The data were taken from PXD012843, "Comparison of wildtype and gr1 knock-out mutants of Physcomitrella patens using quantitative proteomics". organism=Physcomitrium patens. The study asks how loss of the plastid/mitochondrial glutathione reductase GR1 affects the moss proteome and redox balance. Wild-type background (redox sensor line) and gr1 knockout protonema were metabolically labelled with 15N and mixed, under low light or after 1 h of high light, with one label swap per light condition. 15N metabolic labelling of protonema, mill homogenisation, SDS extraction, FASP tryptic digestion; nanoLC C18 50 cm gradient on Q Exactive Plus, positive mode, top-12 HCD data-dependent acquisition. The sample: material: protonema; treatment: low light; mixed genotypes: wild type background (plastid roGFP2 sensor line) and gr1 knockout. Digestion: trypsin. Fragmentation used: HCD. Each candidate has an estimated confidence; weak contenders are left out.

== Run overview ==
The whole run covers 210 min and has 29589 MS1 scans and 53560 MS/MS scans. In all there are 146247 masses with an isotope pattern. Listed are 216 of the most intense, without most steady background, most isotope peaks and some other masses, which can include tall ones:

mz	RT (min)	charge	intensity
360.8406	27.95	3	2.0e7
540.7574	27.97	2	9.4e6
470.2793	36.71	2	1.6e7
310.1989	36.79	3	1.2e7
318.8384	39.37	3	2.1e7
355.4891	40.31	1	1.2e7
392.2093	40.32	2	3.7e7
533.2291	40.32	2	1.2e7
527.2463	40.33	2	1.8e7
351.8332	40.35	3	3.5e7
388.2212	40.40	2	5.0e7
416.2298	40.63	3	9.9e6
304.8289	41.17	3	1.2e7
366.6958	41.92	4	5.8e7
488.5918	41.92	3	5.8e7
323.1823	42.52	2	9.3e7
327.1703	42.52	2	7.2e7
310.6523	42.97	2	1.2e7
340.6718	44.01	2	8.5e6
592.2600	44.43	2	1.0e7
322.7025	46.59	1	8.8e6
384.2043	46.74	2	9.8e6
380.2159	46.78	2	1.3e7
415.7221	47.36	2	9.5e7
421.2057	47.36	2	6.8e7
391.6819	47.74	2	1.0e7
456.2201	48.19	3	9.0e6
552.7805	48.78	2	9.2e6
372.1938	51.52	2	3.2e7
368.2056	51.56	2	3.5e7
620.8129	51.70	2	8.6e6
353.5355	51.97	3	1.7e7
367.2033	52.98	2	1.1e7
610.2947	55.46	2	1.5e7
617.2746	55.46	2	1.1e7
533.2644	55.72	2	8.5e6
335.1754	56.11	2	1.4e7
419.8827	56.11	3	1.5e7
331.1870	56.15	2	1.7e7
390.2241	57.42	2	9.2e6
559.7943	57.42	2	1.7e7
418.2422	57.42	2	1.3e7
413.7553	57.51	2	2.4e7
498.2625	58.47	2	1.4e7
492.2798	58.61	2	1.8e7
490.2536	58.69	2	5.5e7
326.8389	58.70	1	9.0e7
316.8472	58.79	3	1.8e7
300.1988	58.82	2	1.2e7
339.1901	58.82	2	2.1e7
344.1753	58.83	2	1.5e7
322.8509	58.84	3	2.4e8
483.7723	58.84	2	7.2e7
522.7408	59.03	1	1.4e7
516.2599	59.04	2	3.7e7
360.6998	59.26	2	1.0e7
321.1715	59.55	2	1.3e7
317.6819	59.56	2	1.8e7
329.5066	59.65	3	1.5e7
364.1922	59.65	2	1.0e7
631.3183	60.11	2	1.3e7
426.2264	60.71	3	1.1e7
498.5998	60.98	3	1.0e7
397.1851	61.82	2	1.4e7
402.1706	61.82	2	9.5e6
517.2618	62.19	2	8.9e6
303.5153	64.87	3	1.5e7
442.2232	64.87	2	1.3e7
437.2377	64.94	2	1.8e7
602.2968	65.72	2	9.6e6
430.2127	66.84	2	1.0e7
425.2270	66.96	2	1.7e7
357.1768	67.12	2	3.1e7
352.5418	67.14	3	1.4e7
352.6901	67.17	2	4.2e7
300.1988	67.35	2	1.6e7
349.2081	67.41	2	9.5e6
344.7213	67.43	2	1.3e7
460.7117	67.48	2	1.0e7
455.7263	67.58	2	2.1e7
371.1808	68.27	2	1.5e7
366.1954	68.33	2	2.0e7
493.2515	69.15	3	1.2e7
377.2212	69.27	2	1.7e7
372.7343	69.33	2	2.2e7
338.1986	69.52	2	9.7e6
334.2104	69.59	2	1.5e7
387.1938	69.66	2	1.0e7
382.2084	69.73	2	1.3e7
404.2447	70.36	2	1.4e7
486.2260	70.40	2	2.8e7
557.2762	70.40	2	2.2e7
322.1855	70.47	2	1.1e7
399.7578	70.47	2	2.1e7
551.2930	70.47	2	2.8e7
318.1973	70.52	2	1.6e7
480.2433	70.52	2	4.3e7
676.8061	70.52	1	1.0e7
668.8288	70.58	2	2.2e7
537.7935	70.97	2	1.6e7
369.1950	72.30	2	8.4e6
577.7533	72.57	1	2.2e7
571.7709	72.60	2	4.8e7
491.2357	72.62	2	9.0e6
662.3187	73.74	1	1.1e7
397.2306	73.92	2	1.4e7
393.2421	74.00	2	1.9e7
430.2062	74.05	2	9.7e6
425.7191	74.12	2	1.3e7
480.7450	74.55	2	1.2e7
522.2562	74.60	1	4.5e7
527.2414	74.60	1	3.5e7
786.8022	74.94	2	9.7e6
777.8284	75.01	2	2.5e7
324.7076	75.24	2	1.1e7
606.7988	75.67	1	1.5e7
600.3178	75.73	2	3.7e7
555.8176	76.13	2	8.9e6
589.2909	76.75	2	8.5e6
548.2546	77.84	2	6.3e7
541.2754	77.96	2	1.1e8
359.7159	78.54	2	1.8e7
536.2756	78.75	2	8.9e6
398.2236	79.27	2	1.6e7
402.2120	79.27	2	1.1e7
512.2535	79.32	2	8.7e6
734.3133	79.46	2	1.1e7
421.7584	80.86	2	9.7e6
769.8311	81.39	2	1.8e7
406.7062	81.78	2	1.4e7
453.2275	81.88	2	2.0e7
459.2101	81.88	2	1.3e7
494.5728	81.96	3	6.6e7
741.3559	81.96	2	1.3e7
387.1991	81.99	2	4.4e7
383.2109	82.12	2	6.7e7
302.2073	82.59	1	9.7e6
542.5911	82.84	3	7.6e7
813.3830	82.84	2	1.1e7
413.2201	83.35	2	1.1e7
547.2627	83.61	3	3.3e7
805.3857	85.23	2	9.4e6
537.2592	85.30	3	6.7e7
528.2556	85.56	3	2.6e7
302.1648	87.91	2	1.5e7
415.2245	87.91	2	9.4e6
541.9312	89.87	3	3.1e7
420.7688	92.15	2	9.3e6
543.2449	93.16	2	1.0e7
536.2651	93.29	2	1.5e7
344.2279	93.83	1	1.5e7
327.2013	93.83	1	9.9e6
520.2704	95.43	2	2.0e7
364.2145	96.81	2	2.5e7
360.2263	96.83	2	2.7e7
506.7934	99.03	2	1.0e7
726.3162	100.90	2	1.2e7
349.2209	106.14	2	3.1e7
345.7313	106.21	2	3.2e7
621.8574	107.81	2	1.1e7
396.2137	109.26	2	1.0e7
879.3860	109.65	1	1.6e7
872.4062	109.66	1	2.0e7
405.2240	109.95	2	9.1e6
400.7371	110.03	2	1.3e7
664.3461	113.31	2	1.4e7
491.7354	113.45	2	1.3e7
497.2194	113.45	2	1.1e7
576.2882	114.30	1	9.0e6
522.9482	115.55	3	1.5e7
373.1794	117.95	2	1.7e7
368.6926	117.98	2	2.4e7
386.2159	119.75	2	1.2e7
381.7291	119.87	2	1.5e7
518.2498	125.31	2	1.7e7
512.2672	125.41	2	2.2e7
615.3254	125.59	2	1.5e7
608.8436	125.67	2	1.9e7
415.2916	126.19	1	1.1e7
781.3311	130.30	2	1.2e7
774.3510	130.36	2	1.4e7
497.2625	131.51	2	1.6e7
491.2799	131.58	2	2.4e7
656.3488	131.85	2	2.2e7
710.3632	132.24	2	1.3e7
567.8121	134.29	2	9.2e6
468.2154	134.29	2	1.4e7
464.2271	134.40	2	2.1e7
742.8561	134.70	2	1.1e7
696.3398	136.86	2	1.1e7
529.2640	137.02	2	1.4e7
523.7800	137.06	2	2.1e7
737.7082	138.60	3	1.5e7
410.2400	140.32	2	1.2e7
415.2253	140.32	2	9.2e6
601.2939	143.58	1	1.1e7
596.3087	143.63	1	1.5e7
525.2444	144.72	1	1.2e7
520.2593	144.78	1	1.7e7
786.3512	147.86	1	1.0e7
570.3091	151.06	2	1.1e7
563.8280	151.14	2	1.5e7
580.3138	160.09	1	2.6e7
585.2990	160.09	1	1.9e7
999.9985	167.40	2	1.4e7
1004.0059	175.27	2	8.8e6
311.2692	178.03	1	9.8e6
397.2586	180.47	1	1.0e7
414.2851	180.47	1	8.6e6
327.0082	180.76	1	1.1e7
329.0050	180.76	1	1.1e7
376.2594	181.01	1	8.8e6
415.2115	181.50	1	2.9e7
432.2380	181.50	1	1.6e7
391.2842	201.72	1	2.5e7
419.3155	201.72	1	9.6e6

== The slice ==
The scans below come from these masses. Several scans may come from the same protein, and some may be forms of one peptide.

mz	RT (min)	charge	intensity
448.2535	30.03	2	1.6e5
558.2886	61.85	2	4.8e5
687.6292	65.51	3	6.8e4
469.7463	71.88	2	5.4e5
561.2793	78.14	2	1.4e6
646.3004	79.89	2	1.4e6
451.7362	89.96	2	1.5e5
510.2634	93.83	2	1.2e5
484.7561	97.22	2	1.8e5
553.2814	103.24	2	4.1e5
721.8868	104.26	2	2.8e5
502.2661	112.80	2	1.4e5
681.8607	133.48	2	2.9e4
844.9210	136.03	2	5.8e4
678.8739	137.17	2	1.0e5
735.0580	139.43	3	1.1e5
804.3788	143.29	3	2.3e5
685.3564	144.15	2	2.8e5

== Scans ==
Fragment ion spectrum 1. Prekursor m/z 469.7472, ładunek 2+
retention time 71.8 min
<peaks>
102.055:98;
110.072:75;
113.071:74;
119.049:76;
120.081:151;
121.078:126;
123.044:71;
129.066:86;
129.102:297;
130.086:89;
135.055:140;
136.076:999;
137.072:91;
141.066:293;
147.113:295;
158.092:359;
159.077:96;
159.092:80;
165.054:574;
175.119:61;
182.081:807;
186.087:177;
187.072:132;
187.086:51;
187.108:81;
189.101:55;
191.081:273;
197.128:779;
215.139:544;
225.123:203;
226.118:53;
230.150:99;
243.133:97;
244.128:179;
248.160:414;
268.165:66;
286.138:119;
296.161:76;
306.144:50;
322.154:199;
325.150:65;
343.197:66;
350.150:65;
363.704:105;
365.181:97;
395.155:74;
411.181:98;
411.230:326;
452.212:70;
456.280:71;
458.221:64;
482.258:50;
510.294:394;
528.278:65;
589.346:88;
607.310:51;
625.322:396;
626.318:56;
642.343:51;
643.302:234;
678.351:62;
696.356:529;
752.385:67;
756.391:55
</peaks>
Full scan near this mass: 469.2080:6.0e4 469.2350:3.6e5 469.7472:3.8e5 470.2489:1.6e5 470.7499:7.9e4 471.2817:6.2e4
Top hit: ELADVYTK (0.99)
Source protein: Glutathione peroxidase (LOC112294686, A9SNN4)
Assigned peaks: 147.11 y(1); 248.16 y(2); 411.23 y(3); 510.29 y(4); 625.32 y(5); 696.36 y(6); 243.13 b(2); 129.10 y(1)-H2O; 130.09 y(1)-NH3; 230.15 y(2)-H2O; 607.31 y(5)-H2O; 678.35 y(6)-H2O; 225.12 b(2)-H2O; 296.16 b(3)-H2O; 411.18 b(4)-H2O; 102.06 a(1); 215.14 a(2); 159.08 internal-AD-CO; 187.07 internal-AD; 286.14 internal-ADV; 136.08 imm. Y

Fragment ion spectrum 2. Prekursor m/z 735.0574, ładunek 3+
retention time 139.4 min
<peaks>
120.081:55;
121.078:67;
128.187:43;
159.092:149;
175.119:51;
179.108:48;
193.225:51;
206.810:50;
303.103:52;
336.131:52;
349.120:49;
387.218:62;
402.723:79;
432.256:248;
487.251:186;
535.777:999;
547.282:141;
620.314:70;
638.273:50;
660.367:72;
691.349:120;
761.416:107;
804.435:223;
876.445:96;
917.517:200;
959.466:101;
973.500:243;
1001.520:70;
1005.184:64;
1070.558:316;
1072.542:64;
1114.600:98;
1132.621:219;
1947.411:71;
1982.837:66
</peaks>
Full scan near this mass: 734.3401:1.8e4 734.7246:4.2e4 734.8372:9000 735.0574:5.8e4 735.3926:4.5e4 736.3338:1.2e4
Top hit: no reliable match

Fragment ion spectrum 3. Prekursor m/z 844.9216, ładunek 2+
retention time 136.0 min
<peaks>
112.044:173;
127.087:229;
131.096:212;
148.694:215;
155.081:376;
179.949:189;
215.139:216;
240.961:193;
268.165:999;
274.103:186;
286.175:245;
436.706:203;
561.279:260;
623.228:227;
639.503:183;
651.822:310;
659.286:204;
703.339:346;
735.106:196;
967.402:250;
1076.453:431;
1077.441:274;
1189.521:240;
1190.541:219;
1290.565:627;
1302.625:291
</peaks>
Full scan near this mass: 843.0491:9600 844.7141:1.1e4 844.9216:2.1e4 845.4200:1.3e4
Top hit: ATLLTLDEEGDVAGER (0.90)
Source protein: P-type Cu(+) transporter (LOC112288304, A0A2K1L6M2)
Assigned peaks: 703.34 y(7); 1076.45 y(10); 1189.52 y(11); 1290.57 y(12); 286.18 b(3); 155.08 b(2)-H2O; 268.17 b(3)-H2O; 215.14 internal-TL

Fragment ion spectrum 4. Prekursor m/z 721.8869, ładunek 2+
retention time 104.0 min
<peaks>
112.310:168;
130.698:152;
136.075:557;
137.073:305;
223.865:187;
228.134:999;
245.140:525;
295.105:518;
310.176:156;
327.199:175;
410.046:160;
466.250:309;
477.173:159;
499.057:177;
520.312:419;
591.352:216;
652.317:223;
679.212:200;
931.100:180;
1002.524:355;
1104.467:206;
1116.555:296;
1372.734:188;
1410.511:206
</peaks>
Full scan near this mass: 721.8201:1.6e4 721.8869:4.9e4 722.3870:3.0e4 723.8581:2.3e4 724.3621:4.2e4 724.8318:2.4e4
Top hit: INVNGPQEAPLYK (0.99)
Source protein: Glutathione peroxidase (LOC112294686, A9SNN4)
Assigned peaks: 310.18 y(2); 520.31 y(4); 591.35 y(5); 1002.52 y(9); 1116.56 y(10); 228.13 b(2); 327.20 b(3); 136.08 imm. Y

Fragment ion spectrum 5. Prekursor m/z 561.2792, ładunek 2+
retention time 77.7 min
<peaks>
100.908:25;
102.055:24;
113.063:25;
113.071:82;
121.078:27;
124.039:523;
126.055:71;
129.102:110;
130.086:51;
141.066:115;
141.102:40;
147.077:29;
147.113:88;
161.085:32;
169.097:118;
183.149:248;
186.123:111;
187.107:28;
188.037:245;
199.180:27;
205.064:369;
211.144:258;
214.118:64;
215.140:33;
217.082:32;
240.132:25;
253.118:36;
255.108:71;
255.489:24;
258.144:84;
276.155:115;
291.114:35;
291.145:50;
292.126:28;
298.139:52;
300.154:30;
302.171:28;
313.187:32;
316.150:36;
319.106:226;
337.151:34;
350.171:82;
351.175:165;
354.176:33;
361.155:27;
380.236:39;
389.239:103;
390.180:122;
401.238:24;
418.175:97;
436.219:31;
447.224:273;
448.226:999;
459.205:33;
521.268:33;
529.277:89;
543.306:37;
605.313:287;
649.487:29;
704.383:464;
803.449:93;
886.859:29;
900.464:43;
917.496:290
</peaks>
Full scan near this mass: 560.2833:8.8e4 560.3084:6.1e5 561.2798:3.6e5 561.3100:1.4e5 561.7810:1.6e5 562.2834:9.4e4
Top hit: GM(ox)NVVSEIEK (0.99)
Source protein: Peptidyl-prolyl cis-trans isomerase (LOC112286378, A0A7I4FBW4)
Assigned peaks: 147.11 y(1); 276.16 y(2); 389.24 y(3); 605.31 y(5); 704.38 y(6); 803.45 y(7); 917.50 y(8); 205.06 b(2); 319.11 b(3); 418.18 b(4); 129.10 y(1)-H2O; 130.09 y(1)-NH3; 258.14 y(2)-H2O; 900.46 y(8)-NH3; 141.07 b(2)-CH4SO; 255.11 b(3)-CH4SO; 354.18 b(4)-CH4SO; 291.11 a(3); 390.18 a(4); 529.28 p-CH4SO^2; 298.14 internal-VSE-H2O; 313.19 internal-NVV; 316.15 internal-VSE; 361.16 internal-M(ox)NV; 459.21 internal-SEIE; 102.06 imm. E

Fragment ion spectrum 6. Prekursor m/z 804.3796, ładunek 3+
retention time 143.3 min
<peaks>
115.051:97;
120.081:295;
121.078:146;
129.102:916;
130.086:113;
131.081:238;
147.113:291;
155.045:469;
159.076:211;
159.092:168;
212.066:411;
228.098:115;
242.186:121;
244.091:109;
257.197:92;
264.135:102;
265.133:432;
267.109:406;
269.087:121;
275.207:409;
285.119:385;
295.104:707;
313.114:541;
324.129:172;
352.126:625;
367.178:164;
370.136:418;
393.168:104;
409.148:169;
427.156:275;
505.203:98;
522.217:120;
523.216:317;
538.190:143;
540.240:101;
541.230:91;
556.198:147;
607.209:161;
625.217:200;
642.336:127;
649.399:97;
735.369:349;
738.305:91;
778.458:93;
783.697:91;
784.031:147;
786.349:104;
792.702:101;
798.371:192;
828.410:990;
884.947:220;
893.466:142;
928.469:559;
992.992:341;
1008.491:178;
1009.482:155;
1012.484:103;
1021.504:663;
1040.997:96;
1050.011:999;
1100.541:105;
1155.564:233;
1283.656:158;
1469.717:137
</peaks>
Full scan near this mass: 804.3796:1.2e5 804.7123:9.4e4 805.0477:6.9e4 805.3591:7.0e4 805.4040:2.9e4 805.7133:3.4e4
Top hit: GN(-nh3)GTGGESIWGEKFDDENFIKK (0.75); else another sequence or form (0.25)
Source protein: Peptidyl-prolyl cis-trans isomerase (LOC112286378, A0A7I4FBW4), if the peptide is right
Assigned peaks: 147.11 y(1); 275.21 y(2); 649.40 y(5); 778.46 y(6); 893.47 y(7); 1008.49 y(8); 1155.56 y(9); 1283.66 y(10); 642.34 y(10)^2; 1469.72 y(12); 735.37 y(12)^2; 828.41 y(13)^2; 884.95 y(14)^2; 928.47 y(15)^2; 992.99 y(16)^2; 1021.50 y(17)^2; 1050.01 y(18)^2; 1100.54 y(19)^2; 155.05 b(2); 212.07 b(3); 313.11 b(4); 370.14 b(5); 427.16 b(6); 556.20 b(7); 129.10 y(1)-H2O; 130.09 y(1)-NH3; 257.20 y(2)-H2O; 1012.48 y(17)-H2O^2; 1041.00 y(18)-H2O^2; 295.10 b(4)-H2O; 352.13 b(5)-H2O; 409.15 b(6)-H2O; 538.19 b(7)-H2O; 625.22 b(8)-H2O; 738.31 b(9)-H2O; 285.12 a(4); 798.37 p-H2O^3; 115.05 internal-GG; 131.08 internal-GT-CO; 159.08 internal-GT; 242.19 internal-IK; 244.09 internal-EN; 120.08 imm. F; 159.09 imm. W

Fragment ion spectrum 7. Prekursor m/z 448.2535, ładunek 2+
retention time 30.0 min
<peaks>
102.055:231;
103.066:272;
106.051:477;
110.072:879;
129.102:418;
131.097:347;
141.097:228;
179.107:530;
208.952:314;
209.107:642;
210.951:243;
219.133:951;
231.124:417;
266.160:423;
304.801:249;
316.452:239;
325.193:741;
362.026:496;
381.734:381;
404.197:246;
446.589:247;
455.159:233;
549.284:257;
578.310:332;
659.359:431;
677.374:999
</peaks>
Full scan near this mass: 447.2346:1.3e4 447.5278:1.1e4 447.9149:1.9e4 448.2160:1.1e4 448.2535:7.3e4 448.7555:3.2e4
Top hit: KHTGPGVLS (0.98)
Source protein: Peptidyl-prolyl cis-trans isomerase (LOC112286378, A0A7I4FBW4)
Assigned peaks: 106.05 y(1); 219.13 y(2); 266.16 b(2); 578.31 b(6); 677.37 b(7); 659.36 b(7)-H2O; 110.07 imm. H

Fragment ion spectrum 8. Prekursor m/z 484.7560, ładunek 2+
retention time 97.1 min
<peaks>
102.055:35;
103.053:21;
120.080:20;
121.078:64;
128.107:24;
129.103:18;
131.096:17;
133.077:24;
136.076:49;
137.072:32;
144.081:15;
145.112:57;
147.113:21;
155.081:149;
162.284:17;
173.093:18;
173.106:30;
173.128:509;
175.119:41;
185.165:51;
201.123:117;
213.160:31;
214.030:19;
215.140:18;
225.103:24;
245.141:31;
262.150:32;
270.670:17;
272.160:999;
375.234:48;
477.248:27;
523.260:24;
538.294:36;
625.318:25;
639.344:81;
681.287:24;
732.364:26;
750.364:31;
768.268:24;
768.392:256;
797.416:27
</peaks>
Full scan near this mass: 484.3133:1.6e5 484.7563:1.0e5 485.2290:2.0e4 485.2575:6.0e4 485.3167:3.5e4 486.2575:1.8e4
Top hit: SIETYLSR (0.99)
Source protein: Glutathione peroxidase (LOC112294686, A9SNN4)
Assigned peaks: 175.12 y(1); 262.15 y(2); 375.23 y(3); 538.29 y(4); 639.34 y(5); 768.39 y(6); 201.12 b(2); 750.36 y(6)-H2O; 173.13 a(2); 102.06 imm. E; 136.08 imm. Y

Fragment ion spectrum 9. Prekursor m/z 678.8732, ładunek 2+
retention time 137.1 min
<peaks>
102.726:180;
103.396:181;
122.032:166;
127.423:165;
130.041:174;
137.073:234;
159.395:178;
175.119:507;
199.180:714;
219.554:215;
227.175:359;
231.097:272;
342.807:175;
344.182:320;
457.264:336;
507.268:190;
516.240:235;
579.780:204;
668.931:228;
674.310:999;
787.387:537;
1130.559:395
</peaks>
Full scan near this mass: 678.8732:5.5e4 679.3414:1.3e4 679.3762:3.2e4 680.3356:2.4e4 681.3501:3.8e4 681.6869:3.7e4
Top hit: LITELIGTPEDR (0.99)
Source protein: Mitogen-activated protein kinase 4a (MPK4a, A9T142)
Assigned peaks: 175.12 y(1); 516.24 y(4); 674.31 y(6); 787.39 y(7); 1130.56 y(10); 227.18 b(2); 457.26 b(4); 199.18 a(2); 231.10 internal-TE; 344.18 internal-ITE

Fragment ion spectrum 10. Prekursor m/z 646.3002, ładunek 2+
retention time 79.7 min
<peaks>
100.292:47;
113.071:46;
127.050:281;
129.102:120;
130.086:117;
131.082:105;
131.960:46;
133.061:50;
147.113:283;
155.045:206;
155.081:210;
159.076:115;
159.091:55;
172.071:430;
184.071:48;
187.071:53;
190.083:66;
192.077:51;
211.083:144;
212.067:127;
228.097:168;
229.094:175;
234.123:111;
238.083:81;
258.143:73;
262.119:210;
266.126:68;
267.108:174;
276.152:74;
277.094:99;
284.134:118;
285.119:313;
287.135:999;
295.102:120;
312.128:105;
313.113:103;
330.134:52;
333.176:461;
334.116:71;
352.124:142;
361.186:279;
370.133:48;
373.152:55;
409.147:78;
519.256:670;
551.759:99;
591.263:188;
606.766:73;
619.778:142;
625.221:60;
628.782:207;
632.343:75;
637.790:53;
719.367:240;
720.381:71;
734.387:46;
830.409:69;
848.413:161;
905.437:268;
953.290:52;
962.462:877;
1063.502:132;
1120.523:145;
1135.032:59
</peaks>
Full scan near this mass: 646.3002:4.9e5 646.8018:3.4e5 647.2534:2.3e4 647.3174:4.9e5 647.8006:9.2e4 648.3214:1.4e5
Top hit: GNGTGGESIWGEK (0.99)
Source protein: Peptidyl-prolyl cis-trans isomerase (LOC112286378, A0A7I4FBW4)
Assigned peaks: 147.11 y(1); 276.15 y(2); 333.18 y(3); 519.26 y(4); 632.34 y(5); 719.37 y(6); 848.41 y(7); 905.44 y(8); 962.46 y(9); 1063.50 y(10); 1120.52 y(11); 172.07 b(2); 229.09 b(3); 129.10 y(1)-H2O; 130.09 y(1)-NH3; 258.14 y(2)-H2O; 830.41 y(7)-H2O; 551.76 y(11)-H2O^2; 155.05 b(2)-NH3; 211.08 b(3)-H2O; 212.07 b(3)-NH3; 312.13 b(4)-H2O; 313.11 b(4)-NH3; 370.13 b(5)-NH3; 637.79 p-NH3^2; 131.08 internal-GT-CO; 159.08 internal-GT; 187.07 internal-GE; 373.15 internal-WGE; 159.09 imm. W

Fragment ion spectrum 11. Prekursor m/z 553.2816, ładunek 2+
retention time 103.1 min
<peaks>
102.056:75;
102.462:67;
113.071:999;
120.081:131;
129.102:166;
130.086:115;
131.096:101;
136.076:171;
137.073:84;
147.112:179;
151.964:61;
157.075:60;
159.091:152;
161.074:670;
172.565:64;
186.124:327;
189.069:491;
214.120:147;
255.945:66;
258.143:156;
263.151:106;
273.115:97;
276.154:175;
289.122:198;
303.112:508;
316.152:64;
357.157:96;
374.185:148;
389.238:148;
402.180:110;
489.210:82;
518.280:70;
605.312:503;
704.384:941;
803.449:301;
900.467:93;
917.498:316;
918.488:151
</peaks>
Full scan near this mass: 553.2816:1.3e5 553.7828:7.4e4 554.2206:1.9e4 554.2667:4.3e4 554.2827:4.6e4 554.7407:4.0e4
Relative to scan 5, the neutral mass is about 16.00 Da lighter. Shared peaks include scan 5's y(1), y(2), y(3), y(5), y(6), y(7) and y(8). Shifted by that mass: that scan's b(2) to 189.07, b(3) to 303.11, b(4) to 402.18.
Top hit: GMNVVSEIEK (0.99)
Source protein: Peptidyl-prolyl cis-trans isomerase (LOC112286378, A0A7I4FBW4)
Assigned peaks: 147.11 y(1); 276.15 y(2); 389.24 y(3); 518.28 y(4); 605.31 y(5); 704.38 y(6); 803.45 y(7); 917.50 y(8); 189.07 b(2); 303.11 b(3); 402.18 b(4); 129.10 y(1)-H2O; 130.09 y(1)-NH3; 258.14 y(2)-H2O; 900.47 y(8)-NH3; 161.07 a(2); 374.19 a(4); 186.12 internal-NV-CO; 214.12 internal-NV; 316.15 internal-VSE; 102.06 imm. E

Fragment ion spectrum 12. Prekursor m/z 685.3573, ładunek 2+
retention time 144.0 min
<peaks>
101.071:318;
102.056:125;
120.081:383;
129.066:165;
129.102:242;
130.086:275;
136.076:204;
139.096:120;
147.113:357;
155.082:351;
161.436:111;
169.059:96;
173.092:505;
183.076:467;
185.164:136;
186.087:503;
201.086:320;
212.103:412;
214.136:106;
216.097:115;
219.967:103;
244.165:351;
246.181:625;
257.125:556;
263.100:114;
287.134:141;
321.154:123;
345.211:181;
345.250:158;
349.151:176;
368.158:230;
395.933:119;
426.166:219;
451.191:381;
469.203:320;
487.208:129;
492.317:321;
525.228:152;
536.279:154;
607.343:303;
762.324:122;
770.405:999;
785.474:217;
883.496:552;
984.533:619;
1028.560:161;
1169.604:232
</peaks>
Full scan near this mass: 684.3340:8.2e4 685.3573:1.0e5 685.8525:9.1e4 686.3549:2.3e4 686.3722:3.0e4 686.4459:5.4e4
Top hit: EAGQTIYDFVVK (0.99)
Source protein: Glutathione peroxidase (LOC112294686, A9SNN4)
Assigned peaks: 147.11 y(1); 246.18 y(2); 345.25 y(3); 492.32 y(4); 607.34 y(5); 770.41 y(6); 883.50 y(7); 984.53 y(8); 1169.60 y(10); 201.09 b(2); 487.21 b(5); 129.10 y(1)-H2O; 130.09 y(1)-NH3; 183.08 b(2)-H2O; 368.16 b(4)-H2O; 469.20 b(5)-H2O; 102.06 a(1); 173.09 a(2); 129.07 internal-AG; 186.09 internal-GQ; 257.13 internal-AGQ; 263.10 internal-DF; 287.13 internal-GQT; 426.17 internal-YDF; 101.07 imm. Q; 120.08 imm. F; 136.08 imm. Y

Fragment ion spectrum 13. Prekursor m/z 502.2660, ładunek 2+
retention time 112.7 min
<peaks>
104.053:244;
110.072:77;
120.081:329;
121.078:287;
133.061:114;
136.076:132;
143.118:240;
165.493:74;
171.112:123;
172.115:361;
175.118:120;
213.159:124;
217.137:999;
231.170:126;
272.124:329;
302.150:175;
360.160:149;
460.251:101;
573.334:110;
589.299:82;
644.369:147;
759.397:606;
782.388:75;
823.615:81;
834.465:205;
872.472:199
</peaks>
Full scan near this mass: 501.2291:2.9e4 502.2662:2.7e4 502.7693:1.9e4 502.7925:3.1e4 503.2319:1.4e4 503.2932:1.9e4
Top hit: MIDAIDAVR (0.99)
Source protein: Chorismate synthase (LOC112289302, A9RTV8)
Assigned peaks: 175.12 y(1); 460.25 y(4); 573.33 y(5); 644.37 y(6); 759.40 y(7); 872.47 y(8); 360.16 b(3); 217.14 a(2); 143.12 internal-AV-CO; 171.11 internal-AV; 104.05 imm. M

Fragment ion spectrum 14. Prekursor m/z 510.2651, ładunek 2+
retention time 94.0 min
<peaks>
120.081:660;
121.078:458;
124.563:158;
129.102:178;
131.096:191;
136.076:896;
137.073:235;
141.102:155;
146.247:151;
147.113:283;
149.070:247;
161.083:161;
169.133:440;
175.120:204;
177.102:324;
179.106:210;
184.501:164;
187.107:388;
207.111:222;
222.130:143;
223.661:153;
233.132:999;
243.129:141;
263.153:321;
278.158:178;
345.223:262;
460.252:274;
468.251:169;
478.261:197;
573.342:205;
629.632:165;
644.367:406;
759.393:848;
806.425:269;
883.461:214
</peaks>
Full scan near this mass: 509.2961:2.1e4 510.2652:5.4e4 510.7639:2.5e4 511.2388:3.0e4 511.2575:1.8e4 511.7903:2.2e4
Relative to scan 13, this peptide measures about 16.00 Da heavier. Shared peaks include scan 13's y(1), y(4), y(5), y(6) and y(7).
Top hit: M(ox)IDAIDAVR (0.99)
Source protein: Chorismate synthase (LOC112289302, A9RTV8)
Assigned peaks: 175.12 y(1); 345.22 y(3); 460.25 y(4); 573.34 y(5); 644.37 y(6); 759.39 y(7); 233.13 a(2); 478.26 p-CH4SO^2

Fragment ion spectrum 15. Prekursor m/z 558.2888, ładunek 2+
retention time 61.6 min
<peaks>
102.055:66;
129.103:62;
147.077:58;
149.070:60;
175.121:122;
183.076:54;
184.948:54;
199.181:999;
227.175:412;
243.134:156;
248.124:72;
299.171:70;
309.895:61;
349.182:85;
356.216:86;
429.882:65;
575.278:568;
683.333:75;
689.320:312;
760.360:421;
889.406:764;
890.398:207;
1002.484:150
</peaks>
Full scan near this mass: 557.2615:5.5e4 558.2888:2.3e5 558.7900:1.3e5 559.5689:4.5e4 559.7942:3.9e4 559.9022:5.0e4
Top hit: LLEANPESSR (0.99)
Source protein: Uncharacterized protein (LOC112291319, A0A2K1JH07)
Assigned peaks: 175.12 y(1); 349.18 y(3); 575.28 y(5); 689.32 y(6); 760.36 y(7); 889.41 y(8); 1002.48 y(9); 227.18 b(2); 356.22 b(3); 199.18 a(2); 243.13 internal-LE; 102.06 imm. E

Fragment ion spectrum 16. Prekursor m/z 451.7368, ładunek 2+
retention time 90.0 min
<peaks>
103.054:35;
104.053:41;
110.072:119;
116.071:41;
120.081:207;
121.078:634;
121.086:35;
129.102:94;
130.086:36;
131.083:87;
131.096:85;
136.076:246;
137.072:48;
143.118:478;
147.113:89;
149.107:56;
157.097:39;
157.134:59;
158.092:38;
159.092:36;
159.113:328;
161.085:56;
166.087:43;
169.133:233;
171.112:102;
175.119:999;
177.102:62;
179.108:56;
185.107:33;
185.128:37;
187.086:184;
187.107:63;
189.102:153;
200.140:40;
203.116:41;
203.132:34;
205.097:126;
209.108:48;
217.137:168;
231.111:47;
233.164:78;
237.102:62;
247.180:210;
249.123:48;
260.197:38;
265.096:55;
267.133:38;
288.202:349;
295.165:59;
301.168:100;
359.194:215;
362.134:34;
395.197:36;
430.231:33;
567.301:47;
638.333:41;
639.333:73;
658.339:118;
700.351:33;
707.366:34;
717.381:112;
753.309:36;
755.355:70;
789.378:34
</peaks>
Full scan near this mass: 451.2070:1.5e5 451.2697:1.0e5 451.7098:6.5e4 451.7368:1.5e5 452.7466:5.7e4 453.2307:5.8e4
Top hit: LMDLAPDK (0.90)
Source protein: P-type Cu(+) transporter (LOC112288304, A0A2K1L6M2)
Assigned peaks: 147.11 y(1); 359.19 y(3); 430.23 y(4); 658.34 y(6); 789.38 y(7); 395.20 y(7)^2; 129.10 y(1)-H2O; 130.09 y(1)-NH3; 217.14 a(2); 104.05 imm. M

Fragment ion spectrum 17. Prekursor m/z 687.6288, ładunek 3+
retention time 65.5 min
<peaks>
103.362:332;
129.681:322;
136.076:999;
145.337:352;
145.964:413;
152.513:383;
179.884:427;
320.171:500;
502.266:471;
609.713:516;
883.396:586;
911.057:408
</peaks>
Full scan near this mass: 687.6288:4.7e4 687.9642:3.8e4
Top hit: GSEHNDEFYVDEHNNVR (0.60); else another sequence or form (0.40)
Source protein: Chorismate synthase (LOC112289302, A9RTV8), if the peptide is right
Assigned peaks: 502.27 y(4); 320.17 y(5)^2; 883.40 y(7); 136.08 imm. Y

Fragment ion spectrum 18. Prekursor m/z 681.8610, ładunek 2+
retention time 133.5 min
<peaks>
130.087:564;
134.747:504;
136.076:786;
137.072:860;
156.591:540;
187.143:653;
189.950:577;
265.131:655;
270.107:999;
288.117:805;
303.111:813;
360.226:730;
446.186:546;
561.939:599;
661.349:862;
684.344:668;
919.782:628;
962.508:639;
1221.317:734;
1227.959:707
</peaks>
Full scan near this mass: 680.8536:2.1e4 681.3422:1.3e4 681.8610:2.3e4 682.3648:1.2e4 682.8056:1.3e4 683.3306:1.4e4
Top hit: DATISTLATEVGGK (0.90)
Source protein: MPN domain-containing protein (LOC112293506, A9TB60)
Assigned peaks: 360.23 y(4); 661.35 y(7); 962.51 y(10); 288.12 b(3); 130.09 y(1)-NH3; 270.11 b(3)-H2O; 684.34 b(7)-H2O

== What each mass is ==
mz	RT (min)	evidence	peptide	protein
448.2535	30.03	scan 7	KHTGPGVLS	Peptidyl-prolyl cis-trans isomerase (A0A7I4FBW4)
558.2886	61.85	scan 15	LLEANPESSR	Uncharacterized protein (A0A2K1JH07)
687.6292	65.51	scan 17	GSEHNDEFYVDEHNNVR (uncertain)	Chorismate synthase (A9RTV8), if the peptide is right
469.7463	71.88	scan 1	ELADVYTK	Glutathione peroxidase (A9SNN4)
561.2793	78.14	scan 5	GM(ox)NVVSEIEK	Peptidyl-prolyl cis-trans isomerase (A0A7I4FBW4)
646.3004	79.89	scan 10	GNGTGGESIWGEK	Peptidyl-prolyl cis-trans isomerase (A0A7I4FBW4)
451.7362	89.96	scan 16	LMDLAPDK	P-type Cu(+) transporter (A0A2K1L6M2)
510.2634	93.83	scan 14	M(ox)IDAIDAVR	Chorismate synthase (A9RTV8)
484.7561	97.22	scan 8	SIETYLSR	Glutathione peroxidase (A9SNN4)
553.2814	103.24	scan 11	GMNVVSEIEK	Peptidyl-prolyl cis-trans isomerase (A0A7I4FBW4)
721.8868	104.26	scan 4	INVNGPQEAPLYK	Glutathione peroxidase (A9SNN4)
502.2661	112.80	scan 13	MIDAIDAVR	Chorismate synthase (A9RTV8)
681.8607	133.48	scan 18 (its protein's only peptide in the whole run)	DATISTLATEVGGK	MPN domain-containing protein (A9TB60) (rests on one peptide)
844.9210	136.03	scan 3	ATLLTLDEEGDVAGER	P-type Cu(+) transporter (A0A2K1L6M2)
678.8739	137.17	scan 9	LITELIGTPEDR	MPK4a
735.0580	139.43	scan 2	unknown	-
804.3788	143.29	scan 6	GN(-nh3)GTGGESIWGEKFDDENFIKK (uncertain)	Peptidyl-prolyl cis-trans isomerase (A0A7I4FBW4), if the peptide is right
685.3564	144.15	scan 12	EAGQTIYDFVVK	Glutathione peroxidase (A9SNN4)

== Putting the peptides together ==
- Scans 1, 4, 8 and 12: 4 peptides of Glutathione peroxidase (LOC112294686, A9SNN4). These scans cover residues 6-17, 52-59, 104-116 and 163-170 of its 170 residues.
- Scans 3 and 16: 2 peptides of P-type Cu(+) transporter (LOC112288304, A0A2K1L6M2). These scans cover residues 442-465 of its 1000 residues.
- Scans 5, 7, 10 and 11: 3 peptides of Peptidyl-prolyl cis-trans isomerase (LOC112286378, A0A7I4FBW4). These scans cover residues 108-120, 129-137 and 173-182 of its 202 residues. Scan 6 may belong here too.